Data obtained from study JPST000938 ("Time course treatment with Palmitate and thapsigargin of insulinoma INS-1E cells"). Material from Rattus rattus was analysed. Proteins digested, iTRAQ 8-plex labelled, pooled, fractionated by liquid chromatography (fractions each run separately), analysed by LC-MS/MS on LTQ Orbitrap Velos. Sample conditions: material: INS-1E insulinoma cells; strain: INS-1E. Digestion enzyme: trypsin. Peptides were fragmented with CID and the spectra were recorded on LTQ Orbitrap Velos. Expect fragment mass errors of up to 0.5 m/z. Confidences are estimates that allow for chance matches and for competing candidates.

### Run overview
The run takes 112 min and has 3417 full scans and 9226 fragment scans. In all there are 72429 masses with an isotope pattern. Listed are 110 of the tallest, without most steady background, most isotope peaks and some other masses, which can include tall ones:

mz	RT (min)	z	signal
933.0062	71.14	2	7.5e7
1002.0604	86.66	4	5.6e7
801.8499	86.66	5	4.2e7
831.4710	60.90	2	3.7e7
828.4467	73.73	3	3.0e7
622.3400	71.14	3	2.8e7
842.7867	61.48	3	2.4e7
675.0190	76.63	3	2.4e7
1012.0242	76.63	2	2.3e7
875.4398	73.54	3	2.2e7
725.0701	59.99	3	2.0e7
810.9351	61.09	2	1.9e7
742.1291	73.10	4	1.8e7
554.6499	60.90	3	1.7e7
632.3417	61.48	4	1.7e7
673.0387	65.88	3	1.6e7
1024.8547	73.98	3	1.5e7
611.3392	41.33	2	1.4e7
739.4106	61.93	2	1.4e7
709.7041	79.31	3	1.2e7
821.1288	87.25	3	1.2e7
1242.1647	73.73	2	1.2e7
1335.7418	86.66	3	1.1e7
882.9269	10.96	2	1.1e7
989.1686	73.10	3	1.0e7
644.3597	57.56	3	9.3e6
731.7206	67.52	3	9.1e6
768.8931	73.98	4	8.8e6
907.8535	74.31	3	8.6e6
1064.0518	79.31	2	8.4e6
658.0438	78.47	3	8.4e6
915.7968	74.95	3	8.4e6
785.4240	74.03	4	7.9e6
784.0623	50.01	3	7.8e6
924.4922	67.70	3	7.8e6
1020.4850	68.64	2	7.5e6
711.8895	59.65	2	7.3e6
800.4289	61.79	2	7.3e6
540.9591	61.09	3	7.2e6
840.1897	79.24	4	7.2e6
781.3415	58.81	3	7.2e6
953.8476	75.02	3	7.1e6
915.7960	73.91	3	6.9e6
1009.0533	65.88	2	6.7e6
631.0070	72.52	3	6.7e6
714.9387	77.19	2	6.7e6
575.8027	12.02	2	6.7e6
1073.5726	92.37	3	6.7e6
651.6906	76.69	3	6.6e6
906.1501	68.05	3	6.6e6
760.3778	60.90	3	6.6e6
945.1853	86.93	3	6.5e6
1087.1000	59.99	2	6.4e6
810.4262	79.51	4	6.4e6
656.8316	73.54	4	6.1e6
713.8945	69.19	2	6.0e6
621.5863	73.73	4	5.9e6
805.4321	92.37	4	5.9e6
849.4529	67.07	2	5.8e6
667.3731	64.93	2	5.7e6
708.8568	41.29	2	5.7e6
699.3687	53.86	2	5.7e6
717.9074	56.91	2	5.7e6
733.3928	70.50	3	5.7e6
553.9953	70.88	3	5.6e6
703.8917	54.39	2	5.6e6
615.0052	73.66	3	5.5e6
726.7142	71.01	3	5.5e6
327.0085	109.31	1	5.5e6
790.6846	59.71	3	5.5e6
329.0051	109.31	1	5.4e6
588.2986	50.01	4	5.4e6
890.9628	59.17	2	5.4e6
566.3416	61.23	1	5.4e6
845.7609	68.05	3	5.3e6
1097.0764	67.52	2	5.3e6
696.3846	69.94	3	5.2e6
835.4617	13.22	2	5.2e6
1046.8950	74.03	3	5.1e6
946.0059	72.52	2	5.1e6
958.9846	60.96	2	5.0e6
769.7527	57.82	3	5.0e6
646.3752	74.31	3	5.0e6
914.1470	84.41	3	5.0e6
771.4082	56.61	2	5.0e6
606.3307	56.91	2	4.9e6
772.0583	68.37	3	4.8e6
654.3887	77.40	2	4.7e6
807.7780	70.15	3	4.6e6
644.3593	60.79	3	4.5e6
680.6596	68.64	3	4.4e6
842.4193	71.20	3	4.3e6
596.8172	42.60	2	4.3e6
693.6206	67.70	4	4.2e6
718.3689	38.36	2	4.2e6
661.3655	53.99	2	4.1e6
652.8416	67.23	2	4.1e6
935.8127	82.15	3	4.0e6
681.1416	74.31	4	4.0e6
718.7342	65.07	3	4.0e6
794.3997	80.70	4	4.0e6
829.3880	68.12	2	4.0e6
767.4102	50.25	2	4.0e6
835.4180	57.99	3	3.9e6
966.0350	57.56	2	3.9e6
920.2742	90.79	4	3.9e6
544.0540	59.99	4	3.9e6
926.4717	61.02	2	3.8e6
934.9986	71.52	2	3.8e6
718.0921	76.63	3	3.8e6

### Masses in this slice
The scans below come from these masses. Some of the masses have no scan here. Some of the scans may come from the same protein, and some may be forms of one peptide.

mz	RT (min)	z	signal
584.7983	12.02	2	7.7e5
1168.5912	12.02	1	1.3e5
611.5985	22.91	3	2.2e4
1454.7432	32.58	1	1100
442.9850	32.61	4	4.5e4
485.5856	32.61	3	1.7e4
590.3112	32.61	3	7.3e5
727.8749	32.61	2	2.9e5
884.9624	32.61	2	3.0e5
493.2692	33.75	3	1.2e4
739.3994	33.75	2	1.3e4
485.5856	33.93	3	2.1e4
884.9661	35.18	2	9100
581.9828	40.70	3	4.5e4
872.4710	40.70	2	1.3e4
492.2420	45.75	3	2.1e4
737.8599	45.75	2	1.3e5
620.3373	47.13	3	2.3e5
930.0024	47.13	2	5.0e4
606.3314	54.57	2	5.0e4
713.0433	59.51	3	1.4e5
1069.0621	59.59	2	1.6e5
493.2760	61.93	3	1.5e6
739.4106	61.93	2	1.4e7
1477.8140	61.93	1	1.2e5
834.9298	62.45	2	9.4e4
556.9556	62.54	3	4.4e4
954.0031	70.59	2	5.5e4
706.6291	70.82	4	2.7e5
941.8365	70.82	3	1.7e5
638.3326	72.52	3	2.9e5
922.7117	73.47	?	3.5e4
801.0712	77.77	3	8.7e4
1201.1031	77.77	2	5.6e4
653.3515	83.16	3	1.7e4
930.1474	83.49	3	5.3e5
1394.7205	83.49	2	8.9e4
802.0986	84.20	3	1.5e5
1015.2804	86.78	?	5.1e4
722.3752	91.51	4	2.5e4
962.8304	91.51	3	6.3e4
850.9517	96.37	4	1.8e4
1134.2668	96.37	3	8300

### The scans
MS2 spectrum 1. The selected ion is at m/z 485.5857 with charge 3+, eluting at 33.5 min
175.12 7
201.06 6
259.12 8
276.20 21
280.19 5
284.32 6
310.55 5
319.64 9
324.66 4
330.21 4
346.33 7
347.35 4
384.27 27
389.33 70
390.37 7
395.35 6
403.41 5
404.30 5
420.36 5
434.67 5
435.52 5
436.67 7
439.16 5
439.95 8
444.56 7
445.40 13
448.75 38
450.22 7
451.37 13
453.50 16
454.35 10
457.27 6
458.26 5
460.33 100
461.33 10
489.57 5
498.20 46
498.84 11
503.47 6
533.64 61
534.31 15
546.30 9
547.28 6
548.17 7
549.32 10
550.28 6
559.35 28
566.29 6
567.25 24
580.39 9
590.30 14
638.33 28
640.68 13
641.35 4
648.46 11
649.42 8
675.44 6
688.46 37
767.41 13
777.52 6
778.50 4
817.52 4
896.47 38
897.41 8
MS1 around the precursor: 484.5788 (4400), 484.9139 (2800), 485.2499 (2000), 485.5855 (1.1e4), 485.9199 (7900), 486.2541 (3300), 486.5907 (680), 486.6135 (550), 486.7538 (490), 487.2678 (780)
Putative peptide: (itraq8)-DM(ox)AEEVAITR
Estimated confidence: 99%
Annotated peaks: y1 at 175.12 | y2 at 276.20 | y3 at 389.33 | y4 at 460.33 | y5 at 559.35 | y5(2+) at 280.19 | y6 at 688.46 | y7 at 817.52 | b1 at 420.36 | b2 at 567.25 | b3 at 638.33 | b4 at 767.41 | b4(2+) at 384.27 | b5 at 896.47 | b5(2+) at 448.75 | b6(2+) at 498.20 | b7(2+) at 533.64 | b8(2+) at 590.30 | y2-17 at 259.12 | b2-18 at 549.32 | b5-18(2+) at 439.95 | y3 13C at 390.37 | y4 13C at 461.33 | b5 13C at 897.41

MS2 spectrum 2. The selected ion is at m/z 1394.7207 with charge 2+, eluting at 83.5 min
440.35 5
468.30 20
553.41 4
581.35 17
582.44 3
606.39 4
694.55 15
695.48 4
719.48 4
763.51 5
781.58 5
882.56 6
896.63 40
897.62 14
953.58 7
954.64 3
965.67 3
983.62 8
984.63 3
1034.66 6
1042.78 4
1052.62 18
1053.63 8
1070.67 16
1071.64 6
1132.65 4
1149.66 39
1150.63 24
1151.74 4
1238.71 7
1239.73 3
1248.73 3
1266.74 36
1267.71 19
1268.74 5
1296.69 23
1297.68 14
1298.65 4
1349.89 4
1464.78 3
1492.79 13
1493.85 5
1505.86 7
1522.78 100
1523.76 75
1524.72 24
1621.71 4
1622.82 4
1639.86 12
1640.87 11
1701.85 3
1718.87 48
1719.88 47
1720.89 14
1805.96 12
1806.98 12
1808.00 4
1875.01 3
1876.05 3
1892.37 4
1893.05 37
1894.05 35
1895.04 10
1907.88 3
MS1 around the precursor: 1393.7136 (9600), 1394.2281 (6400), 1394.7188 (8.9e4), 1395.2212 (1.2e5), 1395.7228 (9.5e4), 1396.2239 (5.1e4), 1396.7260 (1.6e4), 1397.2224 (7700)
Putative peptide: (itraq8)-YILSDSSPVPEFPVAYLTSENR
Estimated confidence: 99%
Annotated peaks: y5 at 606.39 | y6 at 719.48 | y7 at 882.56 | y8 at 953.58 | y10 at 1149.66 | y11 at 1296.69 | y13 at 1522.78 | y15 at 1718.87 | y16 at 1805.96 | y17 at 1893.05 | b1 at 468.30 | b2 at 581.35 | b3 at 694.55 | b4 at 781.58 | b5 at 896.63 | b6 at 983.62 | b7 at 1070.67 | b9 at 1266.74 | b11 at 1492.79 | b12 at 1639.86 | y9-18 at 1034.66 | y10-17 at 1132.65 | y13-17 at 1505.86 | y15-17 at 1701.85 | y17-18 at 1875.01 | b4-18 at 763.51 | b6-18 at 965.67 | b9-18 at 1248.73 | a1 at 440.35 | a2 at 553.41 | a9 at 1238.71 | a11 at 1464.78 | y9 or b7-18 at 1052.62 | b2 13C at 582.44 | b3 13C at 695.48 | b5 13C at 897.62 | y8 13C at 954.64 | b6 13C at 984.63 | b7 13C at 1071.64 | y10 13C at 1150.63 | b9 13C at 1267.71 | y11 13C at 1297.68 | b11 13C at 1493.85 | y13 13C at 1523.76 | b12 13C at 1640.87 | y15 13C at 1719.88 | y16 13C at 1806.98 | y17 13C at 1894.05

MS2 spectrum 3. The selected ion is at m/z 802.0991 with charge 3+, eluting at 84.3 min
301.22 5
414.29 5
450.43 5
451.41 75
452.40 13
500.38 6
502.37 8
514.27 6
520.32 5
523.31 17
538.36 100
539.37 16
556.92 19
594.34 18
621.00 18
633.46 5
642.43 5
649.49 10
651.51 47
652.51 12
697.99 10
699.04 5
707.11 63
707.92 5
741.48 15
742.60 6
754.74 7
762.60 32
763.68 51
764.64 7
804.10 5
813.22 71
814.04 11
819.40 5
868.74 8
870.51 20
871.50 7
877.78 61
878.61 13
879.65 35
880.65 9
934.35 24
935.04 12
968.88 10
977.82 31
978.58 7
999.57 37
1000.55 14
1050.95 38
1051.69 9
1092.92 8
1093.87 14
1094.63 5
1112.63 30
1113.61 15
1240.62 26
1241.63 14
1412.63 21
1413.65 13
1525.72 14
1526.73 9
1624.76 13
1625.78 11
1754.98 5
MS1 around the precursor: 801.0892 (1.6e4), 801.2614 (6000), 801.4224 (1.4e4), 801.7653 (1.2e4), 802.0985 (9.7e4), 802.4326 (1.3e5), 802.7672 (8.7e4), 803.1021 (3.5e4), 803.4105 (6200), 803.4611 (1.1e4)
Putative peptide: (itraq8)-W(diox)AFEELQGDLVELSK(itraq8)
Estimated confidence: 90%
Annotated peaks: y1 at 451.41 | y2 at 538.36 | y3 at 651.51 | y5 at 879.65 | b1 at 523.31 | b2 at 594.34 | b3 at 741.48 | b4 at 870.51 | b5 at 999.57 | b5(2+) at 500.38 | b6 at 1112.63 | b6(2+) at 556.92 | b7 at 1240.62 | b7(2+) at 621.00 | b8(2+) at 649.49 | b9 at 1412.63 | b9(2+) at 707.11 | b10 at 1525.72 | b10(2+) at 763.68 | b11 at 1624.76 | b11(2+) at 813.22 | b12(2+) at 877.78 | b13(2+) at 934.35 | b14(2+) at 977.82 | y2-18 at 520.32 | y3-18 at 633.46 | b9-18(2+) at 697.99 | b11-18(2+) at 804.10 | b12-18(2+) at 868.74 | y1 13C at 452.40 | y2 13C at 539.37 | y3 13C at 652.51 | b3 13C at 742.60 | b4 13C at 871.50 | y5 13C at 880.65 | b5 13C at 1000.55 | b6 13C at 1113.61 | b7 13C at 1241.63 | b9 13C at 1413.65 | b10 13C at 1526.73 | b11 13C at 1625.78

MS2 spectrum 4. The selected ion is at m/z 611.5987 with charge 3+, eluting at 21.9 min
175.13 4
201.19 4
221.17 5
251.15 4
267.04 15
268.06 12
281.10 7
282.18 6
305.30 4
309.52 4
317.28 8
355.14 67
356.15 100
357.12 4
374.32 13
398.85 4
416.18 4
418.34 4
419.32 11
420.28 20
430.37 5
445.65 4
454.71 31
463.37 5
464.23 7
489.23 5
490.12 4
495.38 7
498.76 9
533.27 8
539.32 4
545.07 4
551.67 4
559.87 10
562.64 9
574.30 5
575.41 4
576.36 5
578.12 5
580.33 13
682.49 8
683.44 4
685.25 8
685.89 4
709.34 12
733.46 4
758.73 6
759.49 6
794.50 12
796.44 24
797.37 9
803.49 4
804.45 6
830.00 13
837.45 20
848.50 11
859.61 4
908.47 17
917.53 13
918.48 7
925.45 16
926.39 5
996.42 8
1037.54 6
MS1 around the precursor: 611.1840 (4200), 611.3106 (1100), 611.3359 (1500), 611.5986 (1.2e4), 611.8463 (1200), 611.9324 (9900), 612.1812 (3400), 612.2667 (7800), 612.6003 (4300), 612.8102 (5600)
Putative peptide: (itraq8)-DC(cam)EQAENW(diox)M(ox)AAR
Estimated confidence: 90%
Annotated peaks: y1 at 175.13 | y3 at 317.28 | y4 at 464.23 | y5 at 682.49 | y6 at 796.44 | y6(2+) at 398.85 | y7 at 925.45 | y7(2+) at 463.37 | y8 at 996.42 | y8(2+) at 498.76 | y9(2+) at 562.64 | b1 at 420.28 | b2 at 580.33 | b3 at 709.34 | b3(2+) at 355.14 | b4 at 837.45 | b4(2+) at 419.32 | b5 at 908.47 | b6 at 1037.54 | b7(2+) at 576.36 | b8(2+) at 685.25 | b10(2+) at 794.50 | b11(2+) at 830.00 | y5 13C at 683.44 | y6 13C at 797.37 | y7 13C at 926.39

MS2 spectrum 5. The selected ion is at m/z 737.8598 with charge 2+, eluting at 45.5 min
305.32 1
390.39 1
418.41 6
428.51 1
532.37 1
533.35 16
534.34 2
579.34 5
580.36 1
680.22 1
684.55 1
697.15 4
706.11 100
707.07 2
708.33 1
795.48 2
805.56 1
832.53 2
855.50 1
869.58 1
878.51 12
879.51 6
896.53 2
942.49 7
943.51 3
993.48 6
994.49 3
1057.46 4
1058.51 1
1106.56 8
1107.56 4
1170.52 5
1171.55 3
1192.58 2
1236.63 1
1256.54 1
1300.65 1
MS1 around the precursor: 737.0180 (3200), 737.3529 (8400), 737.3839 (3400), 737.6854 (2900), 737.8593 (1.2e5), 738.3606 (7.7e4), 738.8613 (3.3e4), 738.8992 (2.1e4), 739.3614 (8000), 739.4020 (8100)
Putative peptide: (itraq8)-LDM(ox)SEFQER
Estimated confidence: 99%
Annotated peaks: y4 at 579.34 | y6 at 795.48 | y7 at 942.49 | y8 at 1057.46 | b1 at 418.41 | b2 at 533.35 | b5 at 896.53 | b8 at 1300.65 | b5-18 at 878.51 | a1 at 390.39 | b2 13C at 534.34 | y4 13C at 580.36 | y7 13C at 943.51 | y8 13C at 1058.51

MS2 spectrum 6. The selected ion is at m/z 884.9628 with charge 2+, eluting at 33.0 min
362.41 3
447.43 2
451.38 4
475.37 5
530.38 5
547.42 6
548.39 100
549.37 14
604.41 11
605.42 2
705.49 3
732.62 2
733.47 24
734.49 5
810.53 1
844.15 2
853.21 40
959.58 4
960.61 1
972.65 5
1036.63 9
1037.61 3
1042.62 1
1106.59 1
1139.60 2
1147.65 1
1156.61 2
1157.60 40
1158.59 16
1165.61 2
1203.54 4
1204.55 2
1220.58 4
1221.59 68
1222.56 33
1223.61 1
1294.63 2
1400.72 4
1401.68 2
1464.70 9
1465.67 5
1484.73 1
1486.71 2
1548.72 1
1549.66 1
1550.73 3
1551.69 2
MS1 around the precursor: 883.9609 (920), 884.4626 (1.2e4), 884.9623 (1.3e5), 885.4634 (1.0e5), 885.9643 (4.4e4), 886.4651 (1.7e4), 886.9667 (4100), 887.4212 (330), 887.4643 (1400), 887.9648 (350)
Putative peptide: (itraq8)-GLEEPEM(ox)DPK(itraq8)
Estimated confidence: 99%
Annotated peaks: y1 at 451.38 | y2 at 548.39 | y4 at 810.53 | y6 at 1036.63 | y7 at 1165.61 | b1 at 362.41 | b2 at 475.37 | b3 at 604.41 | b4 at 733.47 | b6 at 959.58 | b7 at 1106.59 | b8 at 1221.59 | y2-18 at 530.38 | y7-18 at 1147.65 | b8-18 at 1203.54 | a4 at 705.49 | y2 13C at 549.37 | b3 13C at 605.42 | b4 13C at 734.49 | b6 13C at 960.61 | y6 13C at 1037.61 | b8 13C at 1222.56

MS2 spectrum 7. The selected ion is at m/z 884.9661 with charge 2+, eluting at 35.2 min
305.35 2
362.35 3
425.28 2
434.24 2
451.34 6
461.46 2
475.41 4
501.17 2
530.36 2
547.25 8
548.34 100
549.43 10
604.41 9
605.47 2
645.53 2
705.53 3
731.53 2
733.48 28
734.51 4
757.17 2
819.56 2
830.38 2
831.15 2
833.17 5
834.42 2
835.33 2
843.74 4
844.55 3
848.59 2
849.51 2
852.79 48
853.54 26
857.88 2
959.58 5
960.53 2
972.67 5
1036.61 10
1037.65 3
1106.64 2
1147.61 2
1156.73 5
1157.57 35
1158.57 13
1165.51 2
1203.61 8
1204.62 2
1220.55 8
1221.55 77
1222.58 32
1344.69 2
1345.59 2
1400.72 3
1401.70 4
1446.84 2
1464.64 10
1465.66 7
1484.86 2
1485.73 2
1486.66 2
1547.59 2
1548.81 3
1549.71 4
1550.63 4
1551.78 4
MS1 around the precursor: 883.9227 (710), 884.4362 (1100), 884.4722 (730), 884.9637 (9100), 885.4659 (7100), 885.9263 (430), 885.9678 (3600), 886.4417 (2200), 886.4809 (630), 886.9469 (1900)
Same precursor as scan 6, but 2 min later. Recurring here: that scan's b4, b6, b7, b8, y1, y2, y6 and y7.
Putative peptide: (itraq8)-GLEEPEM(ox)DPK(itraq8)
Estimated confidence: 99%
Annotated peaks: y1 at 451.34 | y2 at 548.34 | y6 at 1036.61 | y7 at 1165.51 | b1 at 362.35 | b2 at 475.41 | b3 at 604.41 | b4 at 733.48 | b5 at 830.38 | b6 at 959.58 | b7 at 1106.64 | b8 at 1221.55 | y2-18 at 530.36 | y7-18 at 1147.61 | b8-18 at 1203.61 | a4 at 705.53 | y2 13C at 549.43 | b3 13C at 605.47 | b4 13C at 734.51 | b6 13C at 960.53 | y6 13C at 1037.65 | b8 13C at 1222.58

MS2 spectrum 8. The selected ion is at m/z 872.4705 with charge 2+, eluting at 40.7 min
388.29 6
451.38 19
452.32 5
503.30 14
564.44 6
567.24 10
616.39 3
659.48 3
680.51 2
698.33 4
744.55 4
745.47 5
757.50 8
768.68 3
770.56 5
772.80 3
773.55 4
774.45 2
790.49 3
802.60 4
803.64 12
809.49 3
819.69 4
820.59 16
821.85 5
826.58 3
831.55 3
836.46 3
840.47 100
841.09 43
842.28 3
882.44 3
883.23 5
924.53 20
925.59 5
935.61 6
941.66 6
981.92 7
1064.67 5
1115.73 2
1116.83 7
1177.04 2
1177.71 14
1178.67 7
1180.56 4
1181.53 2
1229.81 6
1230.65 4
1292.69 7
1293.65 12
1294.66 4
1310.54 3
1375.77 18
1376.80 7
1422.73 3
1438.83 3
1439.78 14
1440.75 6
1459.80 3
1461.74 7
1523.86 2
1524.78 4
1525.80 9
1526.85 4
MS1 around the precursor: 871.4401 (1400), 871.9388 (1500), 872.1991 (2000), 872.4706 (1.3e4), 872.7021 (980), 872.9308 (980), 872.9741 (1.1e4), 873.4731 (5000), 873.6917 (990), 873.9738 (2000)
Putative peptide: (itraq8)-M(ox)DLEDQQIK(itraq8)
Estimated confidence: 99%
Annotated peaks: y1 at 451.38 | y2 at 564.44 | y4 at 820.59 | y5 at 935.61 | y6 at 1064.67 | y7 at 1177.71 | y8 at 1292.69 | b1 at 452.32 | b2 at 567.24 | b3 at 680.51 | b4 at 809.49 | b5 at 924.53 | b7 at 1180.56 | b8 at 1293.65 | b5 13C at 925.59 | y7 13C at 1178.67 | b7 13C at 1181.53 | b8 13C at 1294.66

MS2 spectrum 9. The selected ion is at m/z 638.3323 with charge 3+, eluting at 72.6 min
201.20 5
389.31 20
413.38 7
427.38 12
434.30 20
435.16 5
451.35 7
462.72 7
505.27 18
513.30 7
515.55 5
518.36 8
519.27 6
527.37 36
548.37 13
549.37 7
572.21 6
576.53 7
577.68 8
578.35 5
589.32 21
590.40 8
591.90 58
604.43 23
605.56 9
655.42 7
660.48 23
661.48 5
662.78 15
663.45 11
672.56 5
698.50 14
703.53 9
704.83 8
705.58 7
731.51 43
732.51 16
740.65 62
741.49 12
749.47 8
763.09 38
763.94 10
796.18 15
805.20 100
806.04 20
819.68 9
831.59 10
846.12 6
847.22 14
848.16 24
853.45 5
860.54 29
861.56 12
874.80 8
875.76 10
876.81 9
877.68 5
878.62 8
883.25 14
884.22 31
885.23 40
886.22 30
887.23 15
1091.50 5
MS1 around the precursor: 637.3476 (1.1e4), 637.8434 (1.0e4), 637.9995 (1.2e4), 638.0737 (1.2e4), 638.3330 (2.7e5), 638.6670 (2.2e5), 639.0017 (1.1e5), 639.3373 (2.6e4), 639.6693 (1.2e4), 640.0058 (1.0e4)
Putative peptide: (itraq8)-EAVVQAEEAAAEITR, carrying a sodium ion in place of a proton (+21.982 Da) at an undetermined site
Estimated confidence: 90%
Annotated peaks: y3 at 389.31 | y4 at 518.36 | y5 at 589.32 | y6 at 660.48 | y7 at 731.51 | y8 at 860.54 | y12(2+) at 655.42 | y13(2+) at 704.83 | y14(2+) at 740.65 | b1 at 434.30 | b2 at 505.27 | b3 at 604.43 | b4 at 703.53 | b5 at 831.59 | b7(2+) at 527.37 | b8(2+) at 591.90 | b10(2+) at 662.78 | b11(2+) at 698.50 | b12(2+) at 763.09 | b13(2+) at 819.68 | a3 at 576.53 | b1 13C at 435.16 | y5 13C at 590.40 | b3 13C at 605.56 | y6 13C at 661.48 | y7 13C at 732.51 | y8 13C at 861.56

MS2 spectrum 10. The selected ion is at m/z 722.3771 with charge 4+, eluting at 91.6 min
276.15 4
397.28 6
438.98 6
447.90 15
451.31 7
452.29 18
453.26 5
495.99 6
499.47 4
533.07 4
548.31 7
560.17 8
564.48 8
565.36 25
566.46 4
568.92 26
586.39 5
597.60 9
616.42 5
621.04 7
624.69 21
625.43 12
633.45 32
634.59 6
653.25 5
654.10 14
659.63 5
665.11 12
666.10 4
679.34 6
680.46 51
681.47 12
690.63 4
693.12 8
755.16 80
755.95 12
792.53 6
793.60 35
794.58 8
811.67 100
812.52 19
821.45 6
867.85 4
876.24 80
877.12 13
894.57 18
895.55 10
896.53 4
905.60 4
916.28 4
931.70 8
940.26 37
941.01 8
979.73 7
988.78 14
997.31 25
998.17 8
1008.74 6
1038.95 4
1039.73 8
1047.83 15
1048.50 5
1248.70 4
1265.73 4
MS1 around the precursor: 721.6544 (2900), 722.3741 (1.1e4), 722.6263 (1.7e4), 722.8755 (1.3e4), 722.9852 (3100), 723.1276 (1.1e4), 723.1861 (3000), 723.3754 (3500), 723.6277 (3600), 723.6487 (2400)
Putative peptide: (itraq8)-FIDITNQEISDLEEIGFGRETR
Estimated confidence: 99%
Annotated peaks: y2 at 276.15 | y10(2+) at 597.60 | y11(2+) at 654.10 | y13(2+) at 755.16 | y14(2+) at 811.67 | y15(2+) at 876.24 | y16(2+) at 940.26 | y17(2+) at 997.31 | y17(3+) at 665.11 | y18(2+) at 1047.83 | b1 at 452.29 | b2 at 565.36 | b3 at 680.46 | b4 at 793.60 | b5 at 894.57 | b5(2+) at 447.90 | b6 at 1008.74 | b7(2+) at 568.92 | b8 at 1265.73 | b8(2+) at 633.45 | b8-17 at 1248.70 | b1 13C at 453.26 | b2 13C at 566.46 | b3 13C at 681.47 | b4 13C at 794.58 | b5 13C at 895.55

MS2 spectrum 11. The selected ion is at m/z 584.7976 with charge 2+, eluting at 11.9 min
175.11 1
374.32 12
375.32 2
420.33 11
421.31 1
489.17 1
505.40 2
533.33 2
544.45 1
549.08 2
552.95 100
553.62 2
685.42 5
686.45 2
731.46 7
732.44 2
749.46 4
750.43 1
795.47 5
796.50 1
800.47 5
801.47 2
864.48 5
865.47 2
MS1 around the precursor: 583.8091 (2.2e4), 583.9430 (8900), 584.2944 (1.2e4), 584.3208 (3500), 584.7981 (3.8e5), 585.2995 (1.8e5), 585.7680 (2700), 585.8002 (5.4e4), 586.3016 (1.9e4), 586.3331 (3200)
Putative peptide: (itraq8)-DIM(ox)DAQR
Estimated confidence: 99%
Annotated peaks: y3 at 374.32 | y6 at 749.46 | b1 at 420.33 | b4 at 795.47 | y6-18 at 731.46 | a2 at 505.40 | b1 13C at 421.31 | y6 13C at 750.43 | b4 13C at 796.50

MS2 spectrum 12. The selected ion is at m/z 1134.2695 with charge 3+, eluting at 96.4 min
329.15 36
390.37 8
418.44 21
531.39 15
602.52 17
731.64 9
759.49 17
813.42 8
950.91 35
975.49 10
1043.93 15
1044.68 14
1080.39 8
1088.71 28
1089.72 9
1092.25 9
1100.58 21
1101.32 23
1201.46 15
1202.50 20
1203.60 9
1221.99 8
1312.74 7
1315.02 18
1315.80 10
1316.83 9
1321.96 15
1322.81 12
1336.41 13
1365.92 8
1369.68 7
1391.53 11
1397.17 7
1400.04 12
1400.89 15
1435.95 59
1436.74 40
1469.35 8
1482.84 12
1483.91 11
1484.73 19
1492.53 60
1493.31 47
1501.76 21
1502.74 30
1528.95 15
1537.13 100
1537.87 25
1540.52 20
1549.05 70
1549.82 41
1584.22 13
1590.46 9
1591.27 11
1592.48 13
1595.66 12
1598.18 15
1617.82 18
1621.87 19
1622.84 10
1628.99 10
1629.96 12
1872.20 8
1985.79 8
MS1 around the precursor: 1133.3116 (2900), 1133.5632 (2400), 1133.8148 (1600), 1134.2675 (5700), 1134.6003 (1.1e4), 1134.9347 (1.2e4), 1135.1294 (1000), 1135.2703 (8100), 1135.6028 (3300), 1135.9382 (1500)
Putative peptide: (itraq8)-LLAENNEIISNIRDSVINLSESVEDGPR
Estimated confidence: 99%
Annotated peaks: y3 at 329.15 | y7 at 759.49 | y9 at 975.49 | y11 at 1202.50 | y14 at 1501.76 | y22(2+) at 1221.99 | y26(2+) at 1435.95 | y27(2+) at 1492.53 | b1 at 418.44 | b2 at 531.39 | b3 at 602.52 | b4 at 731.64 | b9 at 1315.02 | b12 at 1628.99 | b14(2+) at 950.91 | b21(2+) at 1321.96 | b25(2+) at 1537.13 | y25-18(2+) at 1391.53 | b21-18(2+) at 1312.74 | a1 at 390.37 | b16(2+) or y19(2+) at 1043.93 | y10 or b7 at 1088.71 | y20(2+) or b17(2+) at 1100.58 | y11 13C at 1203.60 | b12 13C at 1629.96

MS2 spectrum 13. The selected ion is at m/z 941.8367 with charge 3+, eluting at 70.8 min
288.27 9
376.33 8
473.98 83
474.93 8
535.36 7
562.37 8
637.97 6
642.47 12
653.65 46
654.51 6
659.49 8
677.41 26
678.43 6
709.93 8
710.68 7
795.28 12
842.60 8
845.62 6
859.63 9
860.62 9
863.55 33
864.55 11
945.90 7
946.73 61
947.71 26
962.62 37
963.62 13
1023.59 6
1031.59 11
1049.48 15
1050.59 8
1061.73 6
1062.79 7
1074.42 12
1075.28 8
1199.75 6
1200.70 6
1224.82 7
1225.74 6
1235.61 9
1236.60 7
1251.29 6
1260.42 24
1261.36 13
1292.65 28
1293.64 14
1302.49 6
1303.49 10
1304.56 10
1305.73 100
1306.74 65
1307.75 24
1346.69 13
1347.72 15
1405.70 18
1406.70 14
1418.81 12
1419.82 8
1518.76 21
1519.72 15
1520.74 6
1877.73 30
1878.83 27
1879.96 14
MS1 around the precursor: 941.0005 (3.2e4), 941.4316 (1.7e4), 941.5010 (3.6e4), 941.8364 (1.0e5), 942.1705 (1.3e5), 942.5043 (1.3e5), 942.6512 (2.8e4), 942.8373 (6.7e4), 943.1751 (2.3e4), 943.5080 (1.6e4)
Putative peptide: (itraq8)-AGEDGEVSGEGLLPFDPK(itraq8)ELR
Estimated confidence: 99%
Annotated peaks: y2 at 288.27 | y5 at 946.73 | y5(2+) at 473.98 | y6 at 1061.73 | y8 at 1305.73 | y8(2+) at 653.65 | y9 at 1418.81 | y9(2+) at 709.93 | y11(2+) at 795.28 | y12(2+) at 859.63 | y17(2+) at 1074.42 | y20(2+) at 1224.82 | b1 at 376.33 | b3 at 562.37 | b4 at 677.41 | b6 at 863.55 | b7 at 962.62 | b8 at 1049.48 | b10 at 1235.61 | b11 at 1292.65 | b12 at 1405.70 | b13 at 1518.76 | b16 at 1877.73 | b4-18 at 659.49 | b6-18 at 845.62 | b8-18 at 1031.59 | b11-18(2+) at 637.97 | b4 13C at 678.43 | b6 13C at 864.55 | y5 13C at 947.71 | b7 13C at 963.62 | b8 13C at 1050.59 | b10 13C at 1236.60 | b11 13C at 1293.64 | y8 13C at 1306.74 | b12 13C at 1406.70 | y9 13C at 1419.82 | b13 13C at 1519.72 | b16 13C at 1878.83

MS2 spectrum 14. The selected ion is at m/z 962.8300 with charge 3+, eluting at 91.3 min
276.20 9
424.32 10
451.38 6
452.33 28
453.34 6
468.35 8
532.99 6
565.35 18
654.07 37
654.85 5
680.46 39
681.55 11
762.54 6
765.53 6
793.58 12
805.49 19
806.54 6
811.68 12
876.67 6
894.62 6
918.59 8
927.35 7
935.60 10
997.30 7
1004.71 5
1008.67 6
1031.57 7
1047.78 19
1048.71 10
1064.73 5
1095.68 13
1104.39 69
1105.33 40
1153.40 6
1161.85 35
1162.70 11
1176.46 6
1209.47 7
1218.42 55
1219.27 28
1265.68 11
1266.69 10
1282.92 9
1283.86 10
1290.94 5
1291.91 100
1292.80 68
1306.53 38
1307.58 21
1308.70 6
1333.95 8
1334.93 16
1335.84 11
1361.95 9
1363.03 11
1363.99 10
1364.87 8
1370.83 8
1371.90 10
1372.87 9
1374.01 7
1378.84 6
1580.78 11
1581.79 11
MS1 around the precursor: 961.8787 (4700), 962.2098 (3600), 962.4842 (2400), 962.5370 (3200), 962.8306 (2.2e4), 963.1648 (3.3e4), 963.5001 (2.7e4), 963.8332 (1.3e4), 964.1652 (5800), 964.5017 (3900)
The same neutral mass as scan 10, in a different charge state and at about the same time. Shared peaks include that scan's b5, b6, b8, y2, y11(2+), y14(2+), y17(2+) and y18(2+).
Putative peptide: (itraq8)-FIDITNQEISDLEEIGFGRETR
Estimated confidence: 99%
Annotated peaks: y2 at 276.20 | y8 at 935.60 | y8(2+) at 468.35 | y9 at 1064.73 | y9(2+) at 532.99 | y11(2+) at 654.07 | y14(2+) at 811.68 | y17(2+) at 997.30 | y18(2+) at 1047.78 | y19(2+) at 1104.39 | y20(2+) at 1161.85 | y21(2+) at 1218.42 | b1 at 452.33 | b2 at 565.35 | b3 at 680.46 | b4 at 793.58 | b5 at 894.62 | b6 at 1008.67 | b8 at 1265.68 | b9 at 1378.84 | b11 at 1580.78 | b20(2+) at 1306.53 | y7-17 at 805.49 | y8-17 at 918.59 | a1 at 424.32 | b1 13C at 453.34 | b3 13C at 681.55 | y7-17 13C at 806.54 | b8 13C at 1266.69 | b11 13C at 1581.79

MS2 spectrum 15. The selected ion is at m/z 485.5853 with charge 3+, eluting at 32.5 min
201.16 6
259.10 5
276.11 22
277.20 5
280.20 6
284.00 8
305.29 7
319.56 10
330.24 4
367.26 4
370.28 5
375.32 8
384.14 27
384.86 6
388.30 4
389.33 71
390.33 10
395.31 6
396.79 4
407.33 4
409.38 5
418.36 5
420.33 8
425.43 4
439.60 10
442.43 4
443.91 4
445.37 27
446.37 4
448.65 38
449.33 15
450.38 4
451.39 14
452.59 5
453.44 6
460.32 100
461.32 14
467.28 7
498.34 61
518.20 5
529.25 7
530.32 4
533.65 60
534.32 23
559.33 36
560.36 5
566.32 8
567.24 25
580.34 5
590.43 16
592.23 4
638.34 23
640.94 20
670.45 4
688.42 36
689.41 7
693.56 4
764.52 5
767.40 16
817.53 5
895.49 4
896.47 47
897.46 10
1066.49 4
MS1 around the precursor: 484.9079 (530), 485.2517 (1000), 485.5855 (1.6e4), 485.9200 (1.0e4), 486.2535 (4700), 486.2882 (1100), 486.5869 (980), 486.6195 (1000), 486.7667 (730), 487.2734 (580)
The same precursor as scan 1. The peaks in common include scan 1's b8(2+), y2, y3, y4, y5, y5(2+), y6 and y7.
Putative peptide: (itraq8)-DM(ox)AEEVAITR
Estimated confidence: 99%
Annotated peaks: y2 at 276.11 | y3 at 389.33 | y4 at 460.32 | y5 at 559.33 | y5(2+) at 280.20 | y6 at 688.42 | y7 at 817.53 | y7(2+) at 409.38 | y9(2+) at 518.20 | b1 at 420.33 | b2 at 567.24 | b3 at 638.34 | b4 at 767.40 | b5 at 896.47 | b5(2+) at 448.65 | b6(2+) at 498.34 | b7 at 1066.49 | b7(2+) at 533.65 | b8(2+) at 590.43 | b9(2+) at 640.94 | y6-18 at 670.45 | y3 13C at 390.33 | y4 13C at 461.32 | y5 13C at 560.36 | y6 13C at 689.41 | b5 13C at 897.46

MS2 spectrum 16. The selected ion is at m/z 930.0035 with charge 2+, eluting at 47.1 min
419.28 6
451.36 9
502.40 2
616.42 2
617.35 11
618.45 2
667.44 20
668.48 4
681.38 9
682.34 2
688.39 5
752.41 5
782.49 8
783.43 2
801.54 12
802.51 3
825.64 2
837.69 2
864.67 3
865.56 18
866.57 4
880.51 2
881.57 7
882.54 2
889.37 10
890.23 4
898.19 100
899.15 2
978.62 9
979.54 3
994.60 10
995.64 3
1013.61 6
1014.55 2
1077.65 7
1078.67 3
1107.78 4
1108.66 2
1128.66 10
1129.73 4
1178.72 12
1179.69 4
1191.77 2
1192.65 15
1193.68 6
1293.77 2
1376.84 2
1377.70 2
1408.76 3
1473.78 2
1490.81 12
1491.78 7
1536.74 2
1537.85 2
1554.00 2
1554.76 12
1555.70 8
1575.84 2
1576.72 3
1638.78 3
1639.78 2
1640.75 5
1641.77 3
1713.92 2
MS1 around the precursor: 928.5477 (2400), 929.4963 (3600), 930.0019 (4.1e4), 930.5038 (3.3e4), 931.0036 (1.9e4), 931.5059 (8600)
Putative peptide: (itraq8)-NM(ox)DAIIVDSEK(itraq8)
Estimated confidence: 99%
Annotated peaks: y1 at 451.36 | y3 at 667.44 | y4 at 782.49 | y5 at 881.57 | y6 at 994.60 | y7 at 1107.78 | y8 at 1178.72 | y9 at 1293.77 | b1 at 419.28 | b3 at 681.38 | b4 at 752.41 | b5 at 865.56 | b6 at 978.62 | b7 at 1077.65 | b8 at 1192.65 | b10 at 1408.76 | y3 13C at 668.48 | b3 13C at 682.34 | y4 13C at 783.43 | b5 13C at 866.57 | y5 13C at 882.54 | b6 13C at 979.54 | y6 13C at 995.64 | b7 13C at 1078.67 | y7 13C at 1108.66 | y8 13C at 1179.69 | b8 13C at 1193.68

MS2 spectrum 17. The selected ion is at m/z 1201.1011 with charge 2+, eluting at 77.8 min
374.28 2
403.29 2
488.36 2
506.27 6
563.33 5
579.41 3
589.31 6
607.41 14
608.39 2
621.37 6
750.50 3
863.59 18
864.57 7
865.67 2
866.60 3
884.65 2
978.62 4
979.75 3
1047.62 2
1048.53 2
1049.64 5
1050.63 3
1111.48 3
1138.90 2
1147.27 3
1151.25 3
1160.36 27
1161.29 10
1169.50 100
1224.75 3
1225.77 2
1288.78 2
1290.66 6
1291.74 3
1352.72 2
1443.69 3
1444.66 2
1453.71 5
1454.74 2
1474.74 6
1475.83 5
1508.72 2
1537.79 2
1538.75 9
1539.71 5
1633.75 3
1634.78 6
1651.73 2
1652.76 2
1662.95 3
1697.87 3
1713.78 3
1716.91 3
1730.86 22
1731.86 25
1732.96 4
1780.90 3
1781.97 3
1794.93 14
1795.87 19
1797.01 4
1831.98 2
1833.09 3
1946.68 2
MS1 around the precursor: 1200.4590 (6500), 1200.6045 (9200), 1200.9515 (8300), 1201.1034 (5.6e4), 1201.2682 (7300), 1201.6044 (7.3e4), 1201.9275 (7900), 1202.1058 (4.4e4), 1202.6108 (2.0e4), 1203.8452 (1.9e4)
Putative peptide: (itraq8)-SNTPPM(ox)YLQADIEAFDIR
Estimated confidence: 99%
Annotated peaks: y3 at 403.29 | y5 at 621.37 | y6 at 750.50 | y7 at 863.59 | y8 at 978.62 | y9 at 1049.64 | y11 at 1290.66 | y12 at 1453.71 | y14 at 1697.87 | y15 at 1794.93 | b2 at 506.27 | b3 at 607.41 | b7 at 1111.48 | b8 at 1224.75 | b9 at 1352.72 | b11 at 1538.75 | b12 at 1651.73 | b13 at 1780.90 | b2-18 at 488.36 | b12-18 at 1633.75 | b12-17 at 1634.78 | a3 at 579.41 | b3 13C at 608.39 | y7 13C at 864.57 | y8 13C at 979.75 | y9 13C at 1050.63 | b8 13C at 1225.77 | y11 13C at 1291.74 | y12 13C at 1454.74 | b11 13C at 1539.71 | b12 13C at 1652.76 | b13 13C at 1781.97 | y15 13C at 1795.87

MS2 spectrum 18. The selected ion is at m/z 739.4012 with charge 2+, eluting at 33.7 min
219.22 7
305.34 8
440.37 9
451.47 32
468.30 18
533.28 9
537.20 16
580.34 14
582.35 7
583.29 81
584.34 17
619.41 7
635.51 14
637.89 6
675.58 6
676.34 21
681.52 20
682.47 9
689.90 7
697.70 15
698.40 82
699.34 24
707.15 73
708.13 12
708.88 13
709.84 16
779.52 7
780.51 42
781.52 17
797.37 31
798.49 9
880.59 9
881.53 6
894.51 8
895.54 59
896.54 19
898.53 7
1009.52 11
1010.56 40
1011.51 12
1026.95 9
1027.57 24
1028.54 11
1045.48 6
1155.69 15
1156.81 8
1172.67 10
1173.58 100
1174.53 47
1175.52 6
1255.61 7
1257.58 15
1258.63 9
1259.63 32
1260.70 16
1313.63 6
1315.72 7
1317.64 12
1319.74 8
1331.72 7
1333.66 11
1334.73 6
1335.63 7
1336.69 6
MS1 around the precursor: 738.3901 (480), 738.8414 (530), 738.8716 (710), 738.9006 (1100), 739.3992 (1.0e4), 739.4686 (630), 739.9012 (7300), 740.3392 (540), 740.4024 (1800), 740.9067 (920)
Putative peptide: (itraq8)-YDDVTEK(itraq8)
Estimated confidence: 99%
Annotated peaks: y1 at 451.47 | y2 at 580.34 | y3 at 681.52 | y4 at 780.51 | y5 at 895.54 | y6 at 1010.56 | b1 at 468.30 | b2 at 583.29 | b3 at 698.40 | b4 at 797.37 | b5 at 898.53 | b6 at 1027.57 | b4-18 at 779.52 | b6-18 at 1009.52 | a1 at 440.37 | b2 13C at 584.34 | y3 13C at 682.47 | b3 13C at 699.34 | y4 13C at 781.52 | b4 13C at 798.49 | y5 13C at 896.54 | y6 13C at 1011.51 | b6 13C at 1028.54

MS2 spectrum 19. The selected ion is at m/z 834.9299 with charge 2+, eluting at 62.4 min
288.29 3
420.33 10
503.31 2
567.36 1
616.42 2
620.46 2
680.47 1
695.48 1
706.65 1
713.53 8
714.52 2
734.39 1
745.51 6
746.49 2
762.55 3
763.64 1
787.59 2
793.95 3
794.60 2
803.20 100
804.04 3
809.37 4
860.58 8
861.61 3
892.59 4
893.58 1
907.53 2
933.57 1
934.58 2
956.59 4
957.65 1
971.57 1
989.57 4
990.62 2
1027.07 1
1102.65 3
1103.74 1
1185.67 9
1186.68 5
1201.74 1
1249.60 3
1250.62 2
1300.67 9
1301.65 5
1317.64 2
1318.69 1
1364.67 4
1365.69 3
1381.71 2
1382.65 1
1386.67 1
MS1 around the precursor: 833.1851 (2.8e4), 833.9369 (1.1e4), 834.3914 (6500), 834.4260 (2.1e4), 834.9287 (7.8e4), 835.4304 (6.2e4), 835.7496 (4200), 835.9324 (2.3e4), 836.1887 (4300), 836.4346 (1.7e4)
Putative peptide: (itraq8)-DM(ox)LEFPAQELR
Estimated confidence: 99%
Annotated peaks: y2 at 288.29 | y5 at 616.42 | y6 at 713.53 | y7 at 860.58 | y8 at 989.57 | y9 at 1102.65 | y10 at 1249.60 | b1 at 420.33 | b2 at 567.36 | b3 at 680.47 | b4 at 809.37 | b5 at 956.59 | b9 at 1381.71 | b9-17 at 1364.67 | y6 13C at 714.52 | y7 13C at 861.61 | b5 13C at 957.65 | y8 13C at 990.62 | y9 13C at 1103.74 | y10 13C at 1250.62 | b9-17 13C at 1365.69 | b9 13C at 1382.65

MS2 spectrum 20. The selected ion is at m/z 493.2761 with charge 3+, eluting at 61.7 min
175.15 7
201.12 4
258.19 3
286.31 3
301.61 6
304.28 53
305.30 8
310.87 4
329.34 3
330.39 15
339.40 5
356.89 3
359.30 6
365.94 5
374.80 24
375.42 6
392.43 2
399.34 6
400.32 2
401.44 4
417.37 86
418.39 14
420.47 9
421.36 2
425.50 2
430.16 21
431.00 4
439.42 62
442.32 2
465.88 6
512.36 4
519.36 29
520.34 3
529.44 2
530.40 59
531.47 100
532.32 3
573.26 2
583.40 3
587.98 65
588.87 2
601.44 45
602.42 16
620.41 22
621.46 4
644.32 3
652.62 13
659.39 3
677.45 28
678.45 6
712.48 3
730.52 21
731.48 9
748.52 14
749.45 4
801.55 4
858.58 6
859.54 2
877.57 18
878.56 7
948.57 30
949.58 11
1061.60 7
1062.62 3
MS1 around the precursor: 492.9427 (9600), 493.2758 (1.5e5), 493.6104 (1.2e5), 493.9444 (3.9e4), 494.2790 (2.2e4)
Putative peptide: (itraq8)-DVTGAEALLER
Estimated confidence: 99%
Annotated peaks: y1 at 175.15 | y2 at 304.28 | y3 at 417.37 | y4 at 530.40 | y5 at 601.44 | y6 at 730.52 | y7 at 801.55 | y7(2+) at 401.44 | y8 at 858.58 | b2 at 519.36 | b3 at 620.41 | b4 at 677.45 | b5 at 748.52 | b5(2+) at 374.80 | b6 at 877.57 | b6(2+) at 439.42 | b7 at 948.57 | b8 at 1061.60 | b8(2+) at 531.47 | b9(2+) at 587.98 | b10(2+) at 652.62 | y2-18 at 286.31 | y3-18 at 399.34 | y4-18 at 512.36 | y5-18 at 583.40 | y6-18 at 712.48 | b4-18 at 659.39 | b7-18(2+) at 465.88 | y8(2+) or b6-18(2+) at 430.16 | y3 13C at 418.39 | b2 13C at 520.34 | b3 13C at 621.46 | b4 13C at 678.45 | y6 13C at 731.48 | b5 13C at 749.45 | b6 13C at 878.56 | b7 13C at 949.58 | b8 13C at 1062.62

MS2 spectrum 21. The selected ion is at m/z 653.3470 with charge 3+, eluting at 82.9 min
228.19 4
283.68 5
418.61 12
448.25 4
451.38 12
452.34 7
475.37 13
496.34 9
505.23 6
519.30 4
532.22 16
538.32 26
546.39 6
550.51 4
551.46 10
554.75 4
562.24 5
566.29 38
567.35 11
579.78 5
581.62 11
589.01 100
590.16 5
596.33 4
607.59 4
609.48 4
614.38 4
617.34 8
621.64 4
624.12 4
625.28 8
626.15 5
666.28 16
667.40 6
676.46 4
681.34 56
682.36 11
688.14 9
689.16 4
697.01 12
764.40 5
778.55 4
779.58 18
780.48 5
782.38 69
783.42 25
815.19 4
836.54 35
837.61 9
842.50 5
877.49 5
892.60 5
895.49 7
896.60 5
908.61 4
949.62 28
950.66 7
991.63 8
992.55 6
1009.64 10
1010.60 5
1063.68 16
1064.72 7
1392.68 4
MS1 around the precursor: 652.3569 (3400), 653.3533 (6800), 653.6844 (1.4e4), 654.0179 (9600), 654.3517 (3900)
Putative peptide: (itraq8)-FVDIGINLTDPM(ox)FR
Estimated confidence: 99%
Annotated peaks: y4 at 566.29 | y4(2+) at 283.68 | y5 at 681.34 | y6 at 782.38 | y7 at 895.49 | y7(2+) at 448.25 | y8 at 1009.64 | y8(2+) at 505.23 | b2 at 551.46 | b3 at 666.28 | b4 at 779.58 | b5 at 836.54 | b6 at 949.62 | b6(2+) at 475.37 | b7 at 1063.68 | b7(2+) at 532.22 | b8(2+) at 589.01 | b10 at 1392.68 | b10(2+) at 697.01 | b13(2+) at 892.60 | y6-18 at 764.40 | y7-18 at 877.49 | y8-18(2+) at 496.34 | b10-18(2+) at 688.14 | y4 13C at 567.35 | b3 13C at 667.40 | y5 13C at 682.36 | b4 13C at 780.48 | y6 13C at 783.42 | b5 13C at 837.61 | y7 13C at 896.60 | b6 13C at 950.66 | y8 13C at 1010.60 | b7 13C at 1064.72

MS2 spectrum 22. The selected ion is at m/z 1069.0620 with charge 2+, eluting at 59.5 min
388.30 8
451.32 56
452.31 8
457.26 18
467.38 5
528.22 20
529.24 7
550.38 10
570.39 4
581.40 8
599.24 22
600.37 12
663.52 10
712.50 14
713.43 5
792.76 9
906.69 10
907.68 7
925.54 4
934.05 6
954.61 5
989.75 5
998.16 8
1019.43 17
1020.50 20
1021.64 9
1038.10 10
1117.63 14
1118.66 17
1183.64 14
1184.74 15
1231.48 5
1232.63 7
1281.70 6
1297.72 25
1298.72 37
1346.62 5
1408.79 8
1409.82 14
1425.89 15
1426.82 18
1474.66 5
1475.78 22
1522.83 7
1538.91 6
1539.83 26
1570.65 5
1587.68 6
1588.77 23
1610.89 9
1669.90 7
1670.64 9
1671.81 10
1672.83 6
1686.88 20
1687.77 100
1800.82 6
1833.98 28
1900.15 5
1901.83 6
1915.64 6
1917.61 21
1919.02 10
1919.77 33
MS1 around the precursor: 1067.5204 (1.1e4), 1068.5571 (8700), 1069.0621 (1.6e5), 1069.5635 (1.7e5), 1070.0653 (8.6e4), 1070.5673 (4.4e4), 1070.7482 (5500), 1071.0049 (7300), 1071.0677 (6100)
Putative peptide: (ac)-TQQGAALQNYNNELVK(itraq8)
Estimated confidence: 99%
Annotated peaks: y1 at 451.32 | y2 at 550.38 | y3 at 663.52 | y5 at 906.69 | y6 at 1020.50 | y7 at 1183.64 | y8 at 1297.72 | y9 at 1425.89 | y10 at 1538.91 | b4 at 457.26 | b5 at 528.22 | b6 at 599.24 | b7 at 712.50 | b9 at 954.61 | b10 at 1117.63 | b11 at 1231.48 | b13 at 1474.66 | b14 at 1587.68 | b15 at 1686.88 | y9-17 at 1408.79 | b6-18 at 581.40 | b14-17 at 1570.65 | b15-17 at 1669.90 | y1 13C at 452.31 | b5 13C at 529.24 | y5 13C at 907.68 | y6 13C at 1021.64

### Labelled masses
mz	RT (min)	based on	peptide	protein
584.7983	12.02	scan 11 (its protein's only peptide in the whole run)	(itraq8)-DIM(ox)DAQR	Srpra (rests on one peptide)
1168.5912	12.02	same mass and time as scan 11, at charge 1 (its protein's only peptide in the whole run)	(itraq8)-DIM(ox)DAQR	Srpra (rests on one peptide)
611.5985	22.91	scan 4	(itraq8)-DC(cam)EQAENW(diox)M(ox)AAR	Sptan1
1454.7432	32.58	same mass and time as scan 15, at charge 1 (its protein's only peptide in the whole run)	(itraq8)-DM(ox)AEEVAITR	Ogdh (rests on one peptide)
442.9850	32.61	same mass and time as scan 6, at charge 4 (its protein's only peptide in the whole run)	(itraq8)-GLEEPEM(ox)DPK(itraq8)	Hnrnpul2 (rests on one peptide)
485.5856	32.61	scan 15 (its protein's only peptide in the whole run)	(itraq8)-DM(ox)AEEVAITR	Ogdh (rests on one peptide)
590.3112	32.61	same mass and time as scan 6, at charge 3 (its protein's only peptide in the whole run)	(itraq8)-GLEEPEM(ox)DPK(itraq8)	Hnrnpul2 (rests on one peptide)
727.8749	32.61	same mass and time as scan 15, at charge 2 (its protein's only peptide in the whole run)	(itraq8)-DM(ox)AEEVAITR	Ogdh (rests on one peptide)
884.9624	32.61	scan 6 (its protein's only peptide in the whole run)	(itraq8)-GLEEPEM(ox)DPK(itraq8)	Hnrnpul2 (rests on one peptide)
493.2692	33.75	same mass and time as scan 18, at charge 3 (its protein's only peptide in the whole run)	(itraq8)-YDDVTEK(itraq8)	Bcap31 (rests on one peptide)
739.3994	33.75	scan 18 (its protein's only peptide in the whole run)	(itraq8)-YDDVTEK(itraq8)	Bcap31 (rests on one peptide)
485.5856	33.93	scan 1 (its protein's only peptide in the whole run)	(itraq8)-DM(ox)AEEVAITR	Ogdh (rests on one peptide)
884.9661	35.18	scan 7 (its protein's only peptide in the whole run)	(itraq8)-GLEEPEM(ox)DPK(itraq8)	Hnrnpul2 (rests on one peptide)
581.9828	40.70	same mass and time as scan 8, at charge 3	(itraq8)-M(ox)DLEDQQIK(itraq8)	Supt5h
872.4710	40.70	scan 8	(itraq8)-M(ox)DLEDQQIK(itraq8)	Supt5h
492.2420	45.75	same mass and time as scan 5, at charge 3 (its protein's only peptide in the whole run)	(itraq8)-LDM(ox)SEFQER	Clpb (rests on one peptide)
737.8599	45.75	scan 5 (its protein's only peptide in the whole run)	(itraq8)-LDM(ox)SEFQER	Clpb (rests on one peptide)
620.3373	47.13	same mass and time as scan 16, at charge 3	(itraq8)-NM(ox)DAIIVDSEK(itraq8)	Smc1a
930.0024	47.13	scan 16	(itraq8)-NM(ox)DAIIVDSEK(itraq8)	Smc1a
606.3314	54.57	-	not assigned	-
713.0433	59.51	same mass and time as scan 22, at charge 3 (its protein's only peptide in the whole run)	(ac)-TQQGAALQNYNNELVK(itraq8)	Sjogren's syndrome nuclear autoantigen 1 (Predicted), isoform CRA_b (A6JT28) (rests on one peptide)
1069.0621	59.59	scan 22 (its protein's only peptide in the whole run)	(ac)-TQQGAALQNYNNELVK(itraq8)	Sjogren's syndrome nuclear autoantigen 1 (Predicted), isoform CRA_b (A6JT28) (rests on one peptide)
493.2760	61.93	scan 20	(itraq8)-DVTGAEALLER	Sptan1
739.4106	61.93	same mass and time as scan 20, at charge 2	(itraq8)-DVTGAEALLER	Sptan1
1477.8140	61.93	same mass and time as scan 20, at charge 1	(itraq8)-DVTGAEALLER	Sptan1
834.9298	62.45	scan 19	(itraq8)-DM(ox)LEFPAQELR	Supt5h
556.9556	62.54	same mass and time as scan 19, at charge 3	(itraq8)-DM(ox)LEFPAQELR	Supt5h
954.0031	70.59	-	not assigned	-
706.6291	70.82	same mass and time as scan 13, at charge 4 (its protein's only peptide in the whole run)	(itraq8)-AGEDGEVSGEGLLPFDPK(itraq8)ELR	Ascc3 (rests on one peptide)
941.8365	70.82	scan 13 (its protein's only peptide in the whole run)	(itraq8)-AGEDGEVSGEGLLPFDPK(itraq8)ELR	Ascc3 (rests on one peptide)
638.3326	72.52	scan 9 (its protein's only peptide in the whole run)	(itraq8)-EAVVQAEEAAAEITR with a sodium ion in place of a proton (+21.982 Da) (unlocalised)	Nop56 (rests on one peptide)
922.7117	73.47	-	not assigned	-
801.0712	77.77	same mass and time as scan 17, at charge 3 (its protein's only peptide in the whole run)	(itraq8)-SNTPPM(ox)YLQADIEAFDIR	Mettl14 (rests on one peptide)
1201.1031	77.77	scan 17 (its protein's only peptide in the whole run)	(itraq8)-SNTPPM(ox)YLQADIEAFDIR	Mettl14 (rests on one peptide)
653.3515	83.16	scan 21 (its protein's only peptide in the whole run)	(itraq8)-FVDIGINLTDPM(ox)FR	Tatdn1 (rests on one peptide)
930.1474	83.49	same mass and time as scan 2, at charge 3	(itraq8)-YILSDSSPVPEFPVAYLTSENR	Cpt2
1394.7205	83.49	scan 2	(itraq8)-YILSDSSPVPEFPVAYLTSENR	Cpt2
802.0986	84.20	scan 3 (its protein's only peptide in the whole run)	(itraq8)-W(diox)AFEELQGDLVELSK(itraq8)	Pum3 (rests on one peptide)
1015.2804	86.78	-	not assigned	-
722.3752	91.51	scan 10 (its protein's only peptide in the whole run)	(itraq8)-FIDITNQEISDLEEIGFGRETR	Crybg3 (rests on one peptide)
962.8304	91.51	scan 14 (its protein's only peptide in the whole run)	(itraq8)-FIDITNQEISDLEEIGFGRETR	Crybg3 (rests on one peptide)
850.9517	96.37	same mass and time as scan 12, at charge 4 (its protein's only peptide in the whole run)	(itraq8)-LLAENNEIISNIRDSVINLSESVEDGPR	Man2a1 (rests on one peptide)
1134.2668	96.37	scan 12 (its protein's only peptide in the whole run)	(itraq8)-LLAENNEIISNIRDSVINLSESVEDGPR	Man2a1 (rests on one peptide)

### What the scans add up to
- Scans 4 and 20: 2 peptides of Spectrin alpha chain, non-erythrocytic 1 (Sptan1, P16086, Rattus norvegicus). These scans cover residues 1370-1380 and 1453-1464 of its 2472 residues.
- Scans 8 and 19: 2 peptides of Transcription elongation factor SPT5 (Supt5h, A0A8I5ZR84, Rattus norvegicus). These scans cover residues 458-468 and 1142-1150 of its 1163 residues.